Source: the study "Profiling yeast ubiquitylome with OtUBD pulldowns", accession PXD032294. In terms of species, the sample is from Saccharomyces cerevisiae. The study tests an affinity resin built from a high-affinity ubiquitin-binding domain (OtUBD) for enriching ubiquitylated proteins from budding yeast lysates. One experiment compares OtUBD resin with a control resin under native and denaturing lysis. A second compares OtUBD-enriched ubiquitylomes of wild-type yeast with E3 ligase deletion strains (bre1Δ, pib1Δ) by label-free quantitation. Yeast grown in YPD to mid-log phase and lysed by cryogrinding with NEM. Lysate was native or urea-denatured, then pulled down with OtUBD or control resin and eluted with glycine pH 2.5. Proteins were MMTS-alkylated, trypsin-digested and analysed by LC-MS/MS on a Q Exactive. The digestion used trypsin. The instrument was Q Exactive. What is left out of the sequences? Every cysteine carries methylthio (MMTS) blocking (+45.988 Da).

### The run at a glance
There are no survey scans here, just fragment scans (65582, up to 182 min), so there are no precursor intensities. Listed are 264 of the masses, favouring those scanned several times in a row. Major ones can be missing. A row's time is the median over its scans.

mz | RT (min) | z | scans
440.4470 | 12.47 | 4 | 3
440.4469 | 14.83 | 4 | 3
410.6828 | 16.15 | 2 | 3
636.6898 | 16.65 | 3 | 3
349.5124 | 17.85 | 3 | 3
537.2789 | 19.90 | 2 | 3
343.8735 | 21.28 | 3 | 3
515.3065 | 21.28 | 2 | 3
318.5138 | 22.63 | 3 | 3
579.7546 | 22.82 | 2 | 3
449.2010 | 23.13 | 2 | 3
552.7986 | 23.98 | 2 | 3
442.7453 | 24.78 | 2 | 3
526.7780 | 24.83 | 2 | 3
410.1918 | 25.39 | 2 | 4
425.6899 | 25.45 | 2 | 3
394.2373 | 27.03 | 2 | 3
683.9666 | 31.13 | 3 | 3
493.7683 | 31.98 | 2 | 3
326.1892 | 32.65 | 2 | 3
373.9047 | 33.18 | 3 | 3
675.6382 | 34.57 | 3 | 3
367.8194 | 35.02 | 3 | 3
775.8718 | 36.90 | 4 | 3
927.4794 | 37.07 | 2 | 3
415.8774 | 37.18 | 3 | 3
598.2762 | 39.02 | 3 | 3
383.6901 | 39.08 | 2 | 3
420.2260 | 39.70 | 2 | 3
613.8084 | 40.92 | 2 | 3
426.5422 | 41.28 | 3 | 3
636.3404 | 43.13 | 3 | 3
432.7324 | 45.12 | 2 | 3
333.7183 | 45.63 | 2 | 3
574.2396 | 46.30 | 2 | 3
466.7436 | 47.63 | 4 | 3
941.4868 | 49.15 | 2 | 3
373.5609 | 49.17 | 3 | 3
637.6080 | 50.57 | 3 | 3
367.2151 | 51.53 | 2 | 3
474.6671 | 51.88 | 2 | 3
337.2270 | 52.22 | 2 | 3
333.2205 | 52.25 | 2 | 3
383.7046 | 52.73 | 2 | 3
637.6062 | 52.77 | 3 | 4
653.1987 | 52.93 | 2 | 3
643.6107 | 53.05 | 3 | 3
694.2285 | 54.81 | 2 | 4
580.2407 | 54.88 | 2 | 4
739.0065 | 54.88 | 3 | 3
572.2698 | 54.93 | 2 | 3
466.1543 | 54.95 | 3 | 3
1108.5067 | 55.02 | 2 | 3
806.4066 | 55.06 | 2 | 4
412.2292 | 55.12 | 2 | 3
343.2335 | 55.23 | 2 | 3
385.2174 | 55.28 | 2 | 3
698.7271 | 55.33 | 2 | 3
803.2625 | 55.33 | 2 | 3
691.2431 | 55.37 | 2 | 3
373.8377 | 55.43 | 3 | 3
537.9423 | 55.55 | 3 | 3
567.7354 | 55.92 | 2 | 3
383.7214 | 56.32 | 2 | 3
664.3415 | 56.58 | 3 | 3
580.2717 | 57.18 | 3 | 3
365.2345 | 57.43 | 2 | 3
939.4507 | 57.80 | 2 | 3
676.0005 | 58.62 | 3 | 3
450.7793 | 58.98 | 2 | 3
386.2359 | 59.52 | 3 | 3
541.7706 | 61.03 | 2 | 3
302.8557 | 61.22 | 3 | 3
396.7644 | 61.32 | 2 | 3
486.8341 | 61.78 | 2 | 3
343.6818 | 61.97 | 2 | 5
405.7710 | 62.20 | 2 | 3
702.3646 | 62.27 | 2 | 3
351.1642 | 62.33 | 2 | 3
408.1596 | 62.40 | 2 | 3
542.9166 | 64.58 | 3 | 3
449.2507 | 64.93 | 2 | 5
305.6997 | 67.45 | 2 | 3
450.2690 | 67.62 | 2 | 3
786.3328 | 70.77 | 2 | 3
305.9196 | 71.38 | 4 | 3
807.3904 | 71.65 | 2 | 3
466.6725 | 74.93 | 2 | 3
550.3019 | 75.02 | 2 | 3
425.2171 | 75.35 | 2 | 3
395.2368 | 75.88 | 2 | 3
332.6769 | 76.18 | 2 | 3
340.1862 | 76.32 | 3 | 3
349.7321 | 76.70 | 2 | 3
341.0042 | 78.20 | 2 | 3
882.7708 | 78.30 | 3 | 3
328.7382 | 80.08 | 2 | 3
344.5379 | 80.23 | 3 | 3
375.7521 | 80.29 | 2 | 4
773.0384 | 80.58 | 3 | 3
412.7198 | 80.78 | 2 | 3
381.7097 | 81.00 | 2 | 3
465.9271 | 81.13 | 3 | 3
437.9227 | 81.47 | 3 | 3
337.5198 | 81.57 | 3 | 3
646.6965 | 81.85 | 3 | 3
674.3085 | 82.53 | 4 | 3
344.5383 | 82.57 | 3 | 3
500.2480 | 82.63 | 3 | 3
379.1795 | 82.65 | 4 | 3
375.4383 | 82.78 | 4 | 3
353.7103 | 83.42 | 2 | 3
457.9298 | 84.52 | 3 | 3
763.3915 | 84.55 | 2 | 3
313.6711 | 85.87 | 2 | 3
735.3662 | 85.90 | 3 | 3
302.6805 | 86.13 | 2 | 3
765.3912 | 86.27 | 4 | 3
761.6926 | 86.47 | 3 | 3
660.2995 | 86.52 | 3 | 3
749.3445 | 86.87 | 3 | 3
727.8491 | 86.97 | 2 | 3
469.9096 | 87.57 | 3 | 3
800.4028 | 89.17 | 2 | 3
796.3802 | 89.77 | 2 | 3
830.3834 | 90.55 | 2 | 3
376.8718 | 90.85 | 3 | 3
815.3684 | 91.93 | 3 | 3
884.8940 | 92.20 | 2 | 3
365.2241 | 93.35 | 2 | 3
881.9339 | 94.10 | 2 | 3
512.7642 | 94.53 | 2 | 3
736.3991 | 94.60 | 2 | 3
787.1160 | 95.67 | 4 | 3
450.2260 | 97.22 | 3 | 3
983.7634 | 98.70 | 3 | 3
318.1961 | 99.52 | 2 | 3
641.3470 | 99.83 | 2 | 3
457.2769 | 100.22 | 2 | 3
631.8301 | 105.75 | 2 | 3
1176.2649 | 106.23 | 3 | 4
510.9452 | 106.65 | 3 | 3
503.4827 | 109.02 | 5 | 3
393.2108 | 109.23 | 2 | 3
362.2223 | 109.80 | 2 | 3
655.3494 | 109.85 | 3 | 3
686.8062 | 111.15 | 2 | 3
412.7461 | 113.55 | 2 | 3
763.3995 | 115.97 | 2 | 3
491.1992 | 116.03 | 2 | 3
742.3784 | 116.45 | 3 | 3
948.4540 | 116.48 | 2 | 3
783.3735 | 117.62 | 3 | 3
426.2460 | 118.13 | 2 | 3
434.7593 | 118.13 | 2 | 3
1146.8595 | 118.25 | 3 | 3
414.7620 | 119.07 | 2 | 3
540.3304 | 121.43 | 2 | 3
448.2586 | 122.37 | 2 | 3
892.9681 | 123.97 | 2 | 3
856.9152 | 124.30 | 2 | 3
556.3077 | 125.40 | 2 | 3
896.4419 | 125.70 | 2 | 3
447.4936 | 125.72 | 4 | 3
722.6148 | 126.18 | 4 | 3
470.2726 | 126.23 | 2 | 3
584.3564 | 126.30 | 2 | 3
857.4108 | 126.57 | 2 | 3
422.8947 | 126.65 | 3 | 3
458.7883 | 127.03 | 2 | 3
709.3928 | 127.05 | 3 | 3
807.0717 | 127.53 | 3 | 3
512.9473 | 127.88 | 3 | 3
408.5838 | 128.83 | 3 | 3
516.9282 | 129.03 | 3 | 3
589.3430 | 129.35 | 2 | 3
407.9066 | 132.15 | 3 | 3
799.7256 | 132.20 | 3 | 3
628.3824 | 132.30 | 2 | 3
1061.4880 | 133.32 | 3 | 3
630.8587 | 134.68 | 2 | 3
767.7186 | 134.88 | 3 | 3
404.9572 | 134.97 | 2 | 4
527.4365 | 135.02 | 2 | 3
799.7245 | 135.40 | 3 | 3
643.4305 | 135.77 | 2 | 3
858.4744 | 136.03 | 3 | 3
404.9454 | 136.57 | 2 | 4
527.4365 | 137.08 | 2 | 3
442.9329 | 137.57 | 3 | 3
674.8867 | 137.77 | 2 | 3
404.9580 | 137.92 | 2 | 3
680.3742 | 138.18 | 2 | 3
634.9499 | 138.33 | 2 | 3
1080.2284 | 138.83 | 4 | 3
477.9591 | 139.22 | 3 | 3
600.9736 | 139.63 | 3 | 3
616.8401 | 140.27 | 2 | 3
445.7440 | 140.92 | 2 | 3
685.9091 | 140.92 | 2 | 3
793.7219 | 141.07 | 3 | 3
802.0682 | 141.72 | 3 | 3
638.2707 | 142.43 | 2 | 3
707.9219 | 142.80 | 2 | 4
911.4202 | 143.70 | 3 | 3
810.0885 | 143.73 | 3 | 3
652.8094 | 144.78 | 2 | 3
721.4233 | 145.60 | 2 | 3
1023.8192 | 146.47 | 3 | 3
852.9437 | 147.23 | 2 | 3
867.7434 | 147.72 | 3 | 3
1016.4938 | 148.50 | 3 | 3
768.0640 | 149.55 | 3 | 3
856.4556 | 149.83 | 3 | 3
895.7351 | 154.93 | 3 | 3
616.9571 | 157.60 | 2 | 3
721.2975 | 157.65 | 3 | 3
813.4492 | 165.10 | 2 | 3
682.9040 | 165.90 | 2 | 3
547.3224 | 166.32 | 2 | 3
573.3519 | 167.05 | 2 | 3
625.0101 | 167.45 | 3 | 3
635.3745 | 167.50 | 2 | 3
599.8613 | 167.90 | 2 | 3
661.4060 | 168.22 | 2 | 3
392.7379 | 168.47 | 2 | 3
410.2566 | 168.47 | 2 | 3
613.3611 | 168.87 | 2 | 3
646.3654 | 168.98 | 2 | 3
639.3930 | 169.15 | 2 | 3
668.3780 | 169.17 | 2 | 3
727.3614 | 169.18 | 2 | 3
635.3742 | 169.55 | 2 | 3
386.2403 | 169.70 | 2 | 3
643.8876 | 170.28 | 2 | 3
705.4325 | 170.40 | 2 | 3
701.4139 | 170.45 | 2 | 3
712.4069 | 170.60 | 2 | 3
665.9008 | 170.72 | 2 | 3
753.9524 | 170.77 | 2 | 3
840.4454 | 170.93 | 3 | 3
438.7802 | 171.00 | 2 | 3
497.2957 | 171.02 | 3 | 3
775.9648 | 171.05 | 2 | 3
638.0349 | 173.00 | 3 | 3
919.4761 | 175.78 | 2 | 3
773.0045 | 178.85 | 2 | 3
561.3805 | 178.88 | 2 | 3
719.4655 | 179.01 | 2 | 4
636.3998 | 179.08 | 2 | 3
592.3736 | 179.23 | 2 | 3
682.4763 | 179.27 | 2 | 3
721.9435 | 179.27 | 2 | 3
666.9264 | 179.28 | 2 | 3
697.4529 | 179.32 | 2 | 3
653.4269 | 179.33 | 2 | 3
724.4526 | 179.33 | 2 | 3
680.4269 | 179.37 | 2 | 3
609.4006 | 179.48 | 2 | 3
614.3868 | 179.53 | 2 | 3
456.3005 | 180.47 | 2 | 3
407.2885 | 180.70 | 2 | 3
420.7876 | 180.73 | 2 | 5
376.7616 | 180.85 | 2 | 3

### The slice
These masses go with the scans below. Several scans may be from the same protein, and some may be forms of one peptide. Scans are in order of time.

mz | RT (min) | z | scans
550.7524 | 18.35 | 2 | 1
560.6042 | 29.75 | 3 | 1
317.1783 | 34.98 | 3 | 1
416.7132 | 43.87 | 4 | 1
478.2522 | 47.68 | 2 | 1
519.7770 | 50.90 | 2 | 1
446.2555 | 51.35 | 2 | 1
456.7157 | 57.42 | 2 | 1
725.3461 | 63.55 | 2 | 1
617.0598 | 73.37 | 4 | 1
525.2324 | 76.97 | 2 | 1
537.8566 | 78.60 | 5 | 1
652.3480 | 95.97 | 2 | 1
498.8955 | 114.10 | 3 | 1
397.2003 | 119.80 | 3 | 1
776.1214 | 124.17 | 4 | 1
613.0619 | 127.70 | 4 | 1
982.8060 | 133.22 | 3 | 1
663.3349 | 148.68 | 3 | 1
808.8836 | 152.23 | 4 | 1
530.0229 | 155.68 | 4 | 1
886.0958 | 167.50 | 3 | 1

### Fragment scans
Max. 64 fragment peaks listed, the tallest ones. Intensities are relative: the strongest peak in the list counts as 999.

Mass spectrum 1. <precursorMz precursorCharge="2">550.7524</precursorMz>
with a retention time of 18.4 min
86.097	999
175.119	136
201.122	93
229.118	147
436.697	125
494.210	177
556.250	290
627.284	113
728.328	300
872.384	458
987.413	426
Labelled peaks:
- immonium L/I, 86.097
- y1, 175.119
- a2, 201.122
- b2, 229.118
- y8(2+), 436.697
- y9(2+), 494.210
- y4, 556.250
- y5, 627.284
- y6, 728.328
- y8, 872.384
- y9, 987.413
Peptide call: IDGSTAHEDR
Probability: 99%
From: ISWI chromatin-remodeling complex ATPase ISW1 (ISW1, P38144)

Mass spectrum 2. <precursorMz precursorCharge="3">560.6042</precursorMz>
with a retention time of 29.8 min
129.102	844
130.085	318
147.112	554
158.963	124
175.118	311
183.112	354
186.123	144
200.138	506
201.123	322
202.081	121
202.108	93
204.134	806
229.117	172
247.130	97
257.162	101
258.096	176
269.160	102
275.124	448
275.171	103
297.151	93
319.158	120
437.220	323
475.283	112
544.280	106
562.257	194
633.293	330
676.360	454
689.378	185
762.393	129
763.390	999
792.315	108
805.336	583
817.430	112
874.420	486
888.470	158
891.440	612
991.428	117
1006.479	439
Labelled peaks:
- y1-H2O, 129.102
- y1-NH3, 130.085
- y1, 147.112
- y2-H2O, 186.123
- y2, 204.134
- a2, 247.130
- b2, 275.124
- y3, 319.158
- y6, 689.378
- b7, 792.315
- y7, 817.430
- y8, 888.470
- b9, 991.428
Peptide call: HHTSAEEAQKLEDGK
Probability: 99%
From: Pre-mRNA-splicing factor ATP-dependent RNA helicase PRP43 (PRP43, P53131)
Likely co-fragmented peptide: GGSLGDAGGASDR [z=2] - y1 175.118, b3 202.081, y6 562.257, y7 633.293, y9 805.336

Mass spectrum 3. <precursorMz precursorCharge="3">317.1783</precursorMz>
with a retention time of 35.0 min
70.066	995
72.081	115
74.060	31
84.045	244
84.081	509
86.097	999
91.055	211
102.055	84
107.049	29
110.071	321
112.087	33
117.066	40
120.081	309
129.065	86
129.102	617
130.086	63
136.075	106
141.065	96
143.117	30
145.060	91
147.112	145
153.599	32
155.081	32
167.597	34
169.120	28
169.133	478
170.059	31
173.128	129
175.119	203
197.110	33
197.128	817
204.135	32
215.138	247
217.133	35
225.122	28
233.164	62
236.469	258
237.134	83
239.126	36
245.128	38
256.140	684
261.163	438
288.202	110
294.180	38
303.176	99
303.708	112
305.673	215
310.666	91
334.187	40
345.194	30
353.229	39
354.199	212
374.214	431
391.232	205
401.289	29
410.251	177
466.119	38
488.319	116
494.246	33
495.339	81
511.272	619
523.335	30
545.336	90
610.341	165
Labelled peaks:
- immonium P, 70.066
- immonium V, 72.081
- immonium E-H2O, 84.045
- immonium L/I, 86.097
- a1, 102.055
- immonium H, 110.071
- immonium R-NH3, 112.087
- internal PV-CO, 169.133
- y1, 175.119
- internal PV, 197.128
- a2, 215.138
- b2-H2O, 225.122
- y6(3+), 236.469
- internal VH, 237.134
- y4(2+), 256.140
- y2, 303.176
- y5(2+), 305.673
- internal PVH, 334.187
- y6(2+), 354.199
- y3, 374.214
- y4-NH3, 494.246
- y4, 511.272
- y5, 610.341
Peptide call: ELPVHAQR
Probability: 99%
From: Pre-mRNA-splicing factor ATP-dependent RNA helicase PRP43 (PRP43, P53131)

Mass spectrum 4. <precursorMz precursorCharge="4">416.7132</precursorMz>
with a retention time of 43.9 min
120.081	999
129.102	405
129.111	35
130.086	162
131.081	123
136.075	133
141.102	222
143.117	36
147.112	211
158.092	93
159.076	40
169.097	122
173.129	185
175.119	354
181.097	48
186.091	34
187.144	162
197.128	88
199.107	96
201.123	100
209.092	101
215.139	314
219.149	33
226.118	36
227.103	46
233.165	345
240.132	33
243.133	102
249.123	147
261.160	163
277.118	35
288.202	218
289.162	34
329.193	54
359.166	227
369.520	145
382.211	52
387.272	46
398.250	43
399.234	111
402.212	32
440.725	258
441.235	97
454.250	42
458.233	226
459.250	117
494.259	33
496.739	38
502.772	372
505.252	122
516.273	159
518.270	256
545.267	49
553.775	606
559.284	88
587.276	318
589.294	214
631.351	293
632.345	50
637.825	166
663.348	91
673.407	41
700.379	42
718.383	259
Labelled peaks:
- immonium F, 120.081
- y1-NH3, 158.092
- y1, 175.119
- a2, 233.165
- b2, 261.160
- y3, 329.193
- y10(3+), 369.520
- y8(2+), 440.725
- y9-NH3(2+), 496.739
- y9(2+), 505.252
- y10-NH3(2+), 545.267
- y10(2+), 553.775
- y11(2+), 589.294
- y12(2+), 637.825
Peptide call: IFEPAPESHNGRPGR
Probability: 99%
From: Pre-mRNA-splicing factor ATP-dependent RNA helicase PRP43 (PRP43, P53131)

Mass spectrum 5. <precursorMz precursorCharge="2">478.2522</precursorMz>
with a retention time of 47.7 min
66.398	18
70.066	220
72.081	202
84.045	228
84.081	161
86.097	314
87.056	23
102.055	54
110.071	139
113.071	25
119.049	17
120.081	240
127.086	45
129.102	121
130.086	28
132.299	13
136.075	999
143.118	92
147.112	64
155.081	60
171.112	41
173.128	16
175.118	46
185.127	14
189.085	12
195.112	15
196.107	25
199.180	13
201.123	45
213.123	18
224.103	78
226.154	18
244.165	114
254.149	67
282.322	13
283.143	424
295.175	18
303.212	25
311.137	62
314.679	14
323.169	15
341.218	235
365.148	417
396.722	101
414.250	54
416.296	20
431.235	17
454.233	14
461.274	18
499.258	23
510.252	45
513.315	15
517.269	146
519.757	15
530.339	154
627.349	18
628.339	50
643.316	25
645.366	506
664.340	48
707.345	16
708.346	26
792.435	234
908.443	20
Labelled peaks:
- immonium K-NH3, 84.081
- immonium L/I, 86.097
- immonium N, 87.056
- immonium F, 120.081
- y1-H2O, 129.102
- y1-NH3, 130.086
- immonium Y, 136.075
- y1, 147.112
- a2, 283.143
- y2, 303.212
- b2, 311.137
- y6(2+), 396.722
- y3, 416.296
- internal DNIR, 499.258
- y4-NH3, 513.315
- y4, 530.339
- y5-H2O, 627.349
- y5-NH3, 628.339
- y5, 645.366
- y6, 792.435
Peptide call: YFDNIRK
Probability: 99%
From: Pre-mRNA-splicing factor ATP-dependent RNA helicase PRP43 (PRP43, P53131)

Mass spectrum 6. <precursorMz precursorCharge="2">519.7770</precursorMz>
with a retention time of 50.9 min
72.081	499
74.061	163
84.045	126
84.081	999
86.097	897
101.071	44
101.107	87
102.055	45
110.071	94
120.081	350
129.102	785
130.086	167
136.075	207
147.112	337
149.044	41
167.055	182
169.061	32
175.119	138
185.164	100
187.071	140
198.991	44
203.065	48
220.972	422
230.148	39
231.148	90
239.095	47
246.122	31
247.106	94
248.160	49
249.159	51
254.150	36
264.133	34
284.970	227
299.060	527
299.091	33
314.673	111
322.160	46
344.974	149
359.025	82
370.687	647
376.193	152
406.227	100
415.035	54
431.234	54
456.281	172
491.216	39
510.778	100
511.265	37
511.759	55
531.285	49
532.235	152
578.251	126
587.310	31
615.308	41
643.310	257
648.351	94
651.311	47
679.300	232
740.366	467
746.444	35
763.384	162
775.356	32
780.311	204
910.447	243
Labelled peaks:
- immonium T, 74.061
- immonium E-H2O, 84.045
- immonium K-NH3, 84.081
- immonium L/I, 86.097
- a1, 101.107
- immonium E, 102.055
- immonium F, 120.081
- y1-H2O, 129.102
- y1-NH3, 130.086
- y1, 147.112
- y2-H2O, 230.148
- y2, 248.160
- y4, 406.227
- p-NH3(2+), 511.265
- b5-H2O, 615.308
- y6, 648.351
- y7, 763.384
- y8, 910.447
Peptide call: KFDLEGTTK
Probability: 99%
From: ISWI chromatin-remodeling complex ATPase ISW1 (ISW1, P38144)
Likely co-fragmented peptide: M(+15.99)RPMFVSDSDSNR [z=3] - y1 175.119, y3 376.193, y4 491.216, b4 532.235, y5 578.251, b5 679.300, y7 780.311

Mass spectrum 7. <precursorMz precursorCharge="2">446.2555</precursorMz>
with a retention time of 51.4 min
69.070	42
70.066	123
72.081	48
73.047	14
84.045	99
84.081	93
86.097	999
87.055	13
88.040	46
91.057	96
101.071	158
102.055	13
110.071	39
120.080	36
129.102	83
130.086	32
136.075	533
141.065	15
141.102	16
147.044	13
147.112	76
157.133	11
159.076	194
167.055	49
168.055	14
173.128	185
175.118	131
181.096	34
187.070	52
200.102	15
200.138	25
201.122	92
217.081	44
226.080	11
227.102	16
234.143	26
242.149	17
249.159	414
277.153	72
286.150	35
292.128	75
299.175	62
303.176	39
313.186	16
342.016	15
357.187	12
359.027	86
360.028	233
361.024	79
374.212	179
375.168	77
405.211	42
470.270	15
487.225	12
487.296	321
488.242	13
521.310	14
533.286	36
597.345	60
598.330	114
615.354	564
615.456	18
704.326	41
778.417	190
Labelled peaks:
- immonium Q-NH3, 84.045
- immonium L/I, 86.097
- immonium Q, 101.071
- immonium Y, 136.075
- y1, 175.118
- internal AQ, 200.102
- internal QL, 242.149
- a2, 249.159
- b2, 277.153
- y2-NH3, 286.150
- internal YQ, 292.128
- y2, 303.176
- internal QLA, 313.186
- y3-NH3, 357.187
- y3, 374.212
- b3, 405.211
- y4-NH3, 470.270
- y4, 487.296
- y5-NH3, 598.330
- y5, 615.354
- y6, 778.417
Peptide call: IYQLAQR
Probability: 99%
From: Aromatic amino acid aminotransferase 2 (ARO9, P38840)

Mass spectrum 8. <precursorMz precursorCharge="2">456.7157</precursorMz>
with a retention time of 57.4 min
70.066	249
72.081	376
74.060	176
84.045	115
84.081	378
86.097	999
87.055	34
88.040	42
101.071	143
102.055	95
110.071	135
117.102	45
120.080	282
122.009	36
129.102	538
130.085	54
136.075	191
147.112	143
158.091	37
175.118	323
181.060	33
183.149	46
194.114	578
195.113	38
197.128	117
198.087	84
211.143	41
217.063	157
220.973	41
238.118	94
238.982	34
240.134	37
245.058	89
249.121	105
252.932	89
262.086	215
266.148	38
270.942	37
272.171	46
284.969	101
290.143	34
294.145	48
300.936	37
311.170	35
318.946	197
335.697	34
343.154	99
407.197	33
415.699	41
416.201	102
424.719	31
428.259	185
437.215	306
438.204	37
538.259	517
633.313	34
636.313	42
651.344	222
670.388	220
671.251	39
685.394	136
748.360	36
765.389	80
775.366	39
Labelled peaks:
- immonium T, 74.060
- immonium L/I, 86.097
- immonium N, 87.055
- immonium D, 88.040
- immonium F, 120.080
- y1-NH3, 158.091
- y1, 175.118
- b2-CH4SO, 198.087
- b2-NH3, 245.058
- b2, 262.086
- y2, 290.143
- b3-CH4SO, 311.170
- y3, 437.215
- y4, 538.259
- y5, 651.344
- y6-NH3, 748.360
- y6, 765.389
Peptide call: M(+15.99)NLTFDR
Probability: 99%
From: Aromatic amino acid aminotransferase 2 (ARO9, P38840)

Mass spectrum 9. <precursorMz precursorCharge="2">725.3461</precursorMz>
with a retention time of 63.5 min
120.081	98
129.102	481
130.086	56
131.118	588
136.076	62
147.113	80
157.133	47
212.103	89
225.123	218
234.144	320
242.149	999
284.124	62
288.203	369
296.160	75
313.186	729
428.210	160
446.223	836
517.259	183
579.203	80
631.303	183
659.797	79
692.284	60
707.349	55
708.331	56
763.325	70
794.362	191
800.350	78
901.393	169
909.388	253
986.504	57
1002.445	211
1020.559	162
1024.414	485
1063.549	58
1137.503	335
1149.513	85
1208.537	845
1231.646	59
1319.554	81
Labelled peaks:
- y1-H2O, 129.102
- y1-NH3, 130.086
- immonium Y, 136.076
- y1, 147.113
- b2-NH3, 225.123
- y2, 234.144
- b2, 242.149
- internal APD, 284.124
- b3-NH3, 296.160
- b3, 313.186
- y4-H2O, 428.210
- y4, 446.223
- y5, 517.259
- y6, 631.303
- y12-H2O(2+), 659.797
- y7, 794.362
- y8, 909.388
- y9, 1024.414
- y10, 1137.503
- y11, 1208.537
Peptide call: IQAIDDYNAPDSK
Probability: 99%
From: ISWI chromatin-remodeling complex ATPase ISW1 (ISW1, P38144)

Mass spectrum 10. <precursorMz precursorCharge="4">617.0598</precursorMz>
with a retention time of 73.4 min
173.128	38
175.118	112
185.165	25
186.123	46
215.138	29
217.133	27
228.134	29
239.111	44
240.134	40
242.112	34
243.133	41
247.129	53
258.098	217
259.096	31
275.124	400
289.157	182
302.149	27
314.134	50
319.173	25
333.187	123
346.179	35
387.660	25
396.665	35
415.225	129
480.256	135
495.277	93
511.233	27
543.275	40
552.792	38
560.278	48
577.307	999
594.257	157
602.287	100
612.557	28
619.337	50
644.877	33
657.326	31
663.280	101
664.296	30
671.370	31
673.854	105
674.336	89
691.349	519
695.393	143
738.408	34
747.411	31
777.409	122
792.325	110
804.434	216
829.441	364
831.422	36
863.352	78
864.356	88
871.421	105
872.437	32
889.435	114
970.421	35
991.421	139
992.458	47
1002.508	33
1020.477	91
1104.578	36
Compared with scan 2, the neutral mass is about 785.42 Da heavier. The peaks in common include scan 2's b2, b7 and b9. Moved by the same mass: that scan's y3 to 1104.578 (y10 here).
Labelled peaks:
- y1, 175.118
- internal GK, 186.123
- internal LE-CO, 215.138
- internal IN, 228.134
- internal HT, 239.111
- internal LE, 243.133
- a2, 247.129
- b2, 275.124
- y5(2+), 289.157
- y3, 333.187
- y6(2+), 346.179
- b7-H2O(2+), 387.660
- b7(2+), 396.665
- y4, 480.256
- y9(2+), 495.277
- y10(2+), 552.792
- y5-NH3, 560.278
- y5, 577.307
- p-H2O(4+), 612.557
- b6, 663.280
- y12(2+), 673.854
- y6, 691.349
- b7, 792.325
- y7, 804.434
- b9, 991.421
- y10, 1104.578
Peptide call: HHTSAEEAQKLEDGKINPFTGR
Probability: 99%
From: Pre-mRNA-splicing factor ATP-dependent RNA helicase PRP43 (PRP43, P53131)

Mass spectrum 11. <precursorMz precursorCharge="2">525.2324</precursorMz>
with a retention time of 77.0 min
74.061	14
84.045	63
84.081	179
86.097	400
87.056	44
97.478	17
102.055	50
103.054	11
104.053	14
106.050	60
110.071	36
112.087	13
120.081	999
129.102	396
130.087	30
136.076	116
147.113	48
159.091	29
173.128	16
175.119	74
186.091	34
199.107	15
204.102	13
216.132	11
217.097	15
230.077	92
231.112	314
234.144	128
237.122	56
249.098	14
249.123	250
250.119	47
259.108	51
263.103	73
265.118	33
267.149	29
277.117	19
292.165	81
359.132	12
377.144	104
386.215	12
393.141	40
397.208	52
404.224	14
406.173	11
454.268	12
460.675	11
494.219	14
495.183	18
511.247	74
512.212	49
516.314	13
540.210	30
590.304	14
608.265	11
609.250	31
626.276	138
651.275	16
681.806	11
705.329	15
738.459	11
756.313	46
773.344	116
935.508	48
Labelled peaks:
- immonium E-H2O, 84.045
- immonium K-NH3, 84.081
- immonium N, 87.056
- a1, 102.055
- y1, 106.050
- immonium F, 120.081
- immonium Y, 136.076
- y2-H2O, 216.132
- internal DN, 230.077
- y2, 234.144
- a2, 249.123
- b2-H2O, 259.108
- internal FD, 263.103
- b2, 277.117
- internal YK, 292.165
- internal FDN, 377.144
- internal DNY, 393.141
- y3, 397.208
- b3-H2O, 406.173
- y4-NH3, 494.219
- y4, 511.247
- internal FDNY, 540.210
- y5-H2O, 608.265
- y5-NH3, 609.250
- y5, 626.276
- y6-NH3, 756.313
- y6, 773.344
Peptide call: EFFDNYKS
Probability: 99%
From: Aromatic amino acid aminotransferase 2 (ARO9, P38840)

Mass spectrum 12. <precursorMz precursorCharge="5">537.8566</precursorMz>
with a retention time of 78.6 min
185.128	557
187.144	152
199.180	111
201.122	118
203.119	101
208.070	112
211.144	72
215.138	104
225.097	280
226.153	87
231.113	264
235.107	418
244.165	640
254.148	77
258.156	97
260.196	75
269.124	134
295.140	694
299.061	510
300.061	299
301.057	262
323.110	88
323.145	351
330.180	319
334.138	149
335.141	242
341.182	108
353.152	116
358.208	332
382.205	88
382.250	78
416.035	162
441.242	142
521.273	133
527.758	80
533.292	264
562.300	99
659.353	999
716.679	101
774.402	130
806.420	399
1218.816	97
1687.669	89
Labelled peaks: nothing assigned
Peptide call: no peptide assigned

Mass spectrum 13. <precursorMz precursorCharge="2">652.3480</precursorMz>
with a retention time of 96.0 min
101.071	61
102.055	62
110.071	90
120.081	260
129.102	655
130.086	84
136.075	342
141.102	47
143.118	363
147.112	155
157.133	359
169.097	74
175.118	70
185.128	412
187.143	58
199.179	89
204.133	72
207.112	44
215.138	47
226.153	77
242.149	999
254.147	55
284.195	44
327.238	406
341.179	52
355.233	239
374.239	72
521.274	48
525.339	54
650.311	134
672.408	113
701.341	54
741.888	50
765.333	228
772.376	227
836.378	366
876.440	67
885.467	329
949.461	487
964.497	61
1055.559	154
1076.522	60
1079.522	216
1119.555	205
Labelled peaks:
- immonium E, 102.055
- y1-H2O, 129.102
- y1-NH3, 130.086
- y1, 147.112
- a2, 157.133
- b2, 185.128
- y2, 204.133
- b3, 242.149
- internal GIL, 284.195
- a4, 327.238
- b4, 355.233
- y4, 374.239
- y5, 521.274
- y6, 650.311
- y7-CH4SO, 701.341
- y7, 765.333
- y8-CH4SO, 772.376
- y8, 836.378
- y9-CH4SO, 885.467
- y9, 949.461
Peptide call: IAGILADEM(+15.99)GLGK
Probability: 99%
From: ISWI chromatin-remodeling complex ATPase ISW1 (ISW1, P38144)

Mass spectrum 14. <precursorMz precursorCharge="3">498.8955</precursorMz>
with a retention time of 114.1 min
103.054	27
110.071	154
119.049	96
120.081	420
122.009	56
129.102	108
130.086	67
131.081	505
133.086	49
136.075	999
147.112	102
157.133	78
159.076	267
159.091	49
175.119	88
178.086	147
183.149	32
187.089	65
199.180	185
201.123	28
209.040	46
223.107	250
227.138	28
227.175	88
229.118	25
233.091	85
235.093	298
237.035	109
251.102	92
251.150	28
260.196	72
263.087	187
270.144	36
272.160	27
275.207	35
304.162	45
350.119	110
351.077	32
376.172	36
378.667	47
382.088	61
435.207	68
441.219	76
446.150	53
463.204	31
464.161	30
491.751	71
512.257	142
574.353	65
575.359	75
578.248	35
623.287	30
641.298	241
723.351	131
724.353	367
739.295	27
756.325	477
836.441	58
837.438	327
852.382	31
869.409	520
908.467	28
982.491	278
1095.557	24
Labelled peaks:
- immonium H, 110.071
- immonium Y, 136.075
- y1, 175.119
- internal II-CO, 199.180
- internal LD-CO, 201.123
- internal SC-CO, 209.040
- a2, 223.107
- internal II, 227.175
- internal LD, 229.118
- b2-H2O, 233.091
- internal CI-CO, 235.093
- internal SC, 237.035
- b2, 251.102
- internal CI, 263.087
- y2, 304.162
- internal SCI, 350.119
- internal CII, 376.172
- y6(2+), 378.667
- b3-H2O, 382.088
- y7(2+), 435.207
- y3, 441.219
- internal SCII, 463.204
- y8(2+), 491.751
- y4, 512.257
- y5-H2O, 623.287
- y5, 641.298
- y6-NH3, 739.295
- y6, 756.325
- y7-NH3, 852.382
- y7, 869.409
- y8, 982.491
Peptide call: YSCIILDEAHER
Probability: 99%
From: Pre-mRNA-splicing factor ATP-dependent RNA helicase PRP43 (PRP43, P53131)
Likely co-fragmented peptide: SALCNSLLK [z=2] - y1 147.112, b2 159.076, y2 260.196, b3 272.160, y5 574.353, y6 723.351, y7 836.441

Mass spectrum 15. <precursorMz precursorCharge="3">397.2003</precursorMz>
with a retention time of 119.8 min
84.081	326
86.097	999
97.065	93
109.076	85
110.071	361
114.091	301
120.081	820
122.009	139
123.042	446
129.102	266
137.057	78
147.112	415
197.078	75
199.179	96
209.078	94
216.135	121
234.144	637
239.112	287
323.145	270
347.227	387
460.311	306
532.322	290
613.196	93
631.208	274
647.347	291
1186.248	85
Labelled peaks:
- immonium K-NH3, 84.081
- immonium L/I, 86.097
- immonium H, 110.071
- y1-H2O, 129.102
- y1, 147.112
- y2-H2O, 216.135
- y2, 234.144
- b2, 239.112
- y3, 347.227
- y4, 460.311
- b5-H2O, 613.196
- b5, 631.208
Peptide call: HTWGCVLLSK
Probability: 99%
From: Protein CWH43 (CWH43, P25618)

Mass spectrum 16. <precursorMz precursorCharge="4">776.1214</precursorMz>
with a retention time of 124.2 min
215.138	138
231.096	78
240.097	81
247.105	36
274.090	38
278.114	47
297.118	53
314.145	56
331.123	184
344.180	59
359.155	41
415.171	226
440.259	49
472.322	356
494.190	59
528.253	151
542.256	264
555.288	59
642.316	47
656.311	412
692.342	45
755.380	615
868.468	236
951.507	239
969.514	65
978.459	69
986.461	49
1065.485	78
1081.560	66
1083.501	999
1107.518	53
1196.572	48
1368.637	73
Labelled peaks: nothing assigned
Peptide call: not identified

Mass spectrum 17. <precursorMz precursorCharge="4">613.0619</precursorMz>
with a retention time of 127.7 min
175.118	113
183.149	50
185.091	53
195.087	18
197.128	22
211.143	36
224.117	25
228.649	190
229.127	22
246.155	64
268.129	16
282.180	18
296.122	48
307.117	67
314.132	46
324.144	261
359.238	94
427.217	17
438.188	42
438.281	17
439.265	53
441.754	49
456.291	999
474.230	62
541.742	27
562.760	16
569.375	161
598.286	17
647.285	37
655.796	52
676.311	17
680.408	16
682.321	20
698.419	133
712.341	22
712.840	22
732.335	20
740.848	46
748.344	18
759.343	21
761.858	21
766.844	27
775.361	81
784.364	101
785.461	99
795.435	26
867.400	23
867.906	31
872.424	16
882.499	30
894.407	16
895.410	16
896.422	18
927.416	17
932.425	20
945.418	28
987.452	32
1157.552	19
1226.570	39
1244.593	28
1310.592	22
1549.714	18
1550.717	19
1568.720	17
Labelled peaks:
- y1, 175.118
- internal LP-CO, 183.149
- internal SP, 185.091
- internal LP, 211.143
- y4(2+), 228.649
- y2-NH3, 229.127
- y2, 246.155
- internal PIA, 282.180
- internal PSE-H2O, 296.122
- internal PSE, 314.132
- b2, 324.144
- y3, 359.238
- internal PSEL, 427.217
- b3, 438.188
- y4-H2O, 438.281
- y4-NH3, 439.265
- y8(2+), 441.754
- y4, 456.291
- b9(2+), 541.742
- y5, 569.375
- b10(2+), 598.286
- b11-NH3(2+), 647.285
- b11(2+), 655.796
- y6-H2O, 680.408
- y6, 698.419
- b12(2+), 712.341
- b12(2+) isotope, 712.840
- b13-NH3(2+), 732.335
- b13(2+), 740.848
- b14-H2O(2+), 775.361
- b14(2+), 784.364
- b16-H2O(2+), 867.400
- b16-H2O(2+) isotope, 867.906
- y8, 882.499
- b8-H2O, 927.416
- b8, 945.418
- b11, 1310.592
- b14-H2O, 1549.714
- b14-H2O isotope, 1550.717
Peptide call: WHNSFTTAHLDLGSPSELPIAR
Probability: 99%
From: Aromatic amino acid aminotransferase 2 (ARO9, P38840)

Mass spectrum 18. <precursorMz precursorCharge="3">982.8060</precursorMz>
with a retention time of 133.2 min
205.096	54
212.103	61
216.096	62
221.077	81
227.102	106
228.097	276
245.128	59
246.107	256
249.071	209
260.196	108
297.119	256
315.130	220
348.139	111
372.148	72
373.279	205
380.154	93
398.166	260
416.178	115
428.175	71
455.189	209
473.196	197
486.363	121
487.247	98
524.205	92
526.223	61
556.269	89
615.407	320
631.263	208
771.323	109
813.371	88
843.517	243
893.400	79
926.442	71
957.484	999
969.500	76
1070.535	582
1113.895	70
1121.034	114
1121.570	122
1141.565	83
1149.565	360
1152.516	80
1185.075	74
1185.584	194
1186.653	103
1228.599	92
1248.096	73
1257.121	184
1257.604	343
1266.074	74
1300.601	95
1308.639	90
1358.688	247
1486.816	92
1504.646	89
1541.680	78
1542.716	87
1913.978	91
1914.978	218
Labelled peaks:
- internal GSA, 216.096
- internal PE, 227.102
- b3-H2O, 228.097
- b3, 246.107
- y2, 260.196
- b4-H2O, 315.130
- y3, 373.279
- b5-H2O, 416.178
- internal PGSGE, 428.175
- b6-H2O, 473.196
- y4, 486.363
- internal PGSGEK, 556.269
- y5, 615.407
- b8-H2O, 631.263
- y7, 843.517
- y18(2+), 957.484
- y20(2+), 1070.535
- y22(2+), 1149.565
- y23(2+), 1185.075
- y23(2+) isotope, 1185.584
- y10, 1186.653
- y24(2+), 1228.599
- y25-H2O(2+), 1248.096
- y25(2+), 1257.121
- y12, 1358.688
- y18, 1913.978
Peptide call: SGTSTGSAGTPEPGSGEKGDDIDLDELLLK
Probability: 99%
From: ISWI chromatin-remodeling complex ATPase ISW1 (ISW1, P38144)
Likely co-fragmented peptide: VCVLDDGYQIYYGPADK [z=2] - b2 249.071, b3 348.139, y5 487.247, y7 813.371, y13 1504.646

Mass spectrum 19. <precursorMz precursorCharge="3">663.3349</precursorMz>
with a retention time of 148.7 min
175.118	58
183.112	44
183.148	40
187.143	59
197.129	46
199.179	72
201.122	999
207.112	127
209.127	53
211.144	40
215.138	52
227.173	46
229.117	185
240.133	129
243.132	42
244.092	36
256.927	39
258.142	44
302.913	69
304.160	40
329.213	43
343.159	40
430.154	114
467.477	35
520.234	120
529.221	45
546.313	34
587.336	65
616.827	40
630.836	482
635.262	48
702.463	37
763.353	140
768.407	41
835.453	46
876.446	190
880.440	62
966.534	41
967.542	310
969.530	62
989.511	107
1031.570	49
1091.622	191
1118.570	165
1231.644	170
Labelled peaks:
- y1, 175.118
- internal LL-CO, 199.179
- a2, 201.122
- internal IE-CO, 215.138
- internal LL, 227.173
- b2, 229.117
- internal IE, 243.132
- internal NE, 244.092
- y2, 304.160
- internal NEV, 343.159
- internal ADNE, 430.154
- y4, 520.234
- b5, 529.221
- y5, 635.262
- y6, 763.353
- y7, 876.446
- y15(2+), 880.440
- y8, 989.511
- y9, 1118.570
- y10, 1231.644
Peptide call: DIADNEVIELLKDSEER
Probability: 99%
From: Mitochondrial inner membrane i-AAA protease supercomplex subunit YME1 (YME1, P32795)

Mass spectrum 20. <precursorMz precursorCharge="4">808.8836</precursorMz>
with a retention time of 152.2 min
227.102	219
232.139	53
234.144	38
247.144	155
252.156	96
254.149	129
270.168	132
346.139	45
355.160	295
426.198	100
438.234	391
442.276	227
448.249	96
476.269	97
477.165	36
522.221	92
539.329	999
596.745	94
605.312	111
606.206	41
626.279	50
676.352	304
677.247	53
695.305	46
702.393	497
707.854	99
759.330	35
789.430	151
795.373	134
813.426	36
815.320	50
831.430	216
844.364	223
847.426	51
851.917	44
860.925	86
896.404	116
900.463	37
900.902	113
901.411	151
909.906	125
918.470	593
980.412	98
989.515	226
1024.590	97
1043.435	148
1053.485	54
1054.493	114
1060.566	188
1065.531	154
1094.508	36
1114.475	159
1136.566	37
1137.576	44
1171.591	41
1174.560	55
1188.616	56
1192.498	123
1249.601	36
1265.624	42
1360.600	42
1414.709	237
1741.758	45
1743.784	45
Labelled peaks:
- internal PE, 227.102
- y2, 234.144
- internal PEQ, 355.160
- internal PEQA, 426.198
- b3-H2O, 442.276
- y4, 476.269
- b9(2+), 596.745
- y5, 605.312
- internal PEQAAE, 626.279
- y6, 676.352
- y13(2+), 707.854
- b12(2+), 759.330
- y7, 789.430
- b14-H2O(2+), 844.364
- b15-H3PO4(2+), 860.925
- y8-H2O, 900.463
- b15-H2O(2+), 900.902
- b15-NH3(2+), 901.411
- b15(2+), 909.906
- y8, 918.470
- b7, 980.412
- y9, 989.515
- y10, 1060.566
- b9-H3PO4, 1094.508
- y11-NH3, 1171.591
- y11, 1188.616
- b9, 1192.498
- b23-H3PO4(2+), 1265.624
- y13, 1414.709
Peptide call: RRFSS(+79.97)EHPDPVETSIPEQAAEIAEELSK
Probability: 45%
Also possible: RRFS(+79.97)SEHPDPVETSIPEQAAEIAEELSK (prob. 40%); another sequence or form (prob. 15%)
From: Pre-mRNA-splicing factor ATP-dependent RNA helicase PRP43 (PRP43, P53131)

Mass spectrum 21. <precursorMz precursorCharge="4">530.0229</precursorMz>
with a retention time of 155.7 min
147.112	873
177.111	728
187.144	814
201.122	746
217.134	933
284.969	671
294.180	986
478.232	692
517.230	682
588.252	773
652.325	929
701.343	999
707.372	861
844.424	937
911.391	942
Labelled peaks:
- y1, 147.112
- internal LS, 201.122
- y2, 294.180
- y9-NH3(2+), 478.232
- b5, 517.230
- b6, 588.252
- y12(2+), 652.325
- b7, 701.343
- y7, 707.372
- y8, 844.424
Peptide call: ADSKDALLSMIQHGAADVFK
Probability: 90%
From: ISWI chromatin-remodeling complex ATPase ISW1 (ISW1, P38144)

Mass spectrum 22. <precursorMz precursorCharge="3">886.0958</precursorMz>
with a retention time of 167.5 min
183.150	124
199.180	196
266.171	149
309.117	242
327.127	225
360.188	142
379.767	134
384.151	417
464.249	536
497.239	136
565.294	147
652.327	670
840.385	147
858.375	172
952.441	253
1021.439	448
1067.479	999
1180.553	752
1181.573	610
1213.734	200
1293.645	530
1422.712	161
Labelled peaks:
- b3-H2O, 327.127
- b4-H2O, 384.151
- y4, 464.249
- b5-H2O, 497.239
- y5, 565.294
- y6, 652.327
- b8-H2O, 840.385
- b8, 858.375
- y8, 952.441
- b9, 1021.439
- y9, 1067.479
- y10, 1180.553
- y11, 1293.645
Peptide call: ESQGIDVEYLTQLLDNWSTGPYK
Probability: 90%
From: Aromatic amino acid aminotransferase 2 (ARO9, P38840)

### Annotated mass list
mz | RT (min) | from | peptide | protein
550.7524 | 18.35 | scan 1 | IDGSTAHEDR | ISW1
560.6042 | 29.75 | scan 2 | HHTSAEEAQKLEDGK | PRP43
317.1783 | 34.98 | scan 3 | ELPVHAQR | PRP43
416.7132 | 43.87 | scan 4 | IFEPAPESHNGRPGR | PRP43
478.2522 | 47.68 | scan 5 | YFDNIRK | PRP43
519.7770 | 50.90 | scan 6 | KFDLEGTTK | ISW1
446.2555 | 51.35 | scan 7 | IYQLAQR | ARO9
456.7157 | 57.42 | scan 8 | M(+15.99)NLTFDR | ARO9
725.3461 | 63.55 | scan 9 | IQAIDDYNAPDSK | ISW1
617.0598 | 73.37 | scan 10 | HHTSAEEAQKLEDGKINPFTGR | PRP43
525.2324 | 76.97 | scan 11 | EFFDNYKS | ARO9
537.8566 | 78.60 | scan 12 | unknown | -
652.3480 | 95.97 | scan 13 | IAGILADEM(+15.99)GLGK | ISW1
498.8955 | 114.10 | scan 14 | YSCIILDEAHER | PRP43
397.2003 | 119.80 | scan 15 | HTWGCVLLSK | CWH43
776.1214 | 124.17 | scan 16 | unknown | -
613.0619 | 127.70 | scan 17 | WHNSFTTAHLDLGSPSELPIAR | ARO9
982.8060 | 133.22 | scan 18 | SGTSTGSAGTPEPGSGEKGDDIDLDELLLK | ISW1
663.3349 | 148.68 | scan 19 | DIADNEVIELLKDSEER | YME1
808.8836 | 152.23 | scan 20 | RRFSS(+79.97)EHPDPVETSIPEQAAEIAEELSK (site uncertain) | PRP43
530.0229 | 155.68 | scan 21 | ADSKDALLSMIQHGAADVFK | ISW1
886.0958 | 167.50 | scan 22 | ESQGIDVEYLTQLLDNWSTGPYK | ARO9

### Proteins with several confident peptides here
- Scans 1, 6, 9, 13, 18 and 21: 6 peptides of ISWI chromatin-remodeling complex ATPase ISW1 (ISW1, P38144). These scans cover residues 99-107, 215-227, 548-570 and 665-714 of its 1129 residues.
- Scans 2, 3, 4, 5, 10, 14 and 20: 7 peptides of Pre-mRNA-splicing factor ATP-dependent RNA helicase PRP43 (PRP43, P53131). These scans cover residues 5-32, 56-77, 92-99, 209-220, 356-370 and 644-650 of its 767 residues.
- Scans 7, 8, 11, 17 and 22: 5 peptides of Aromatic amino acid aminotransferase 2 (ARO9, P38840). These scans cover residues 77-98, 187-216, 246-252 and 506-513 of its 513 residues.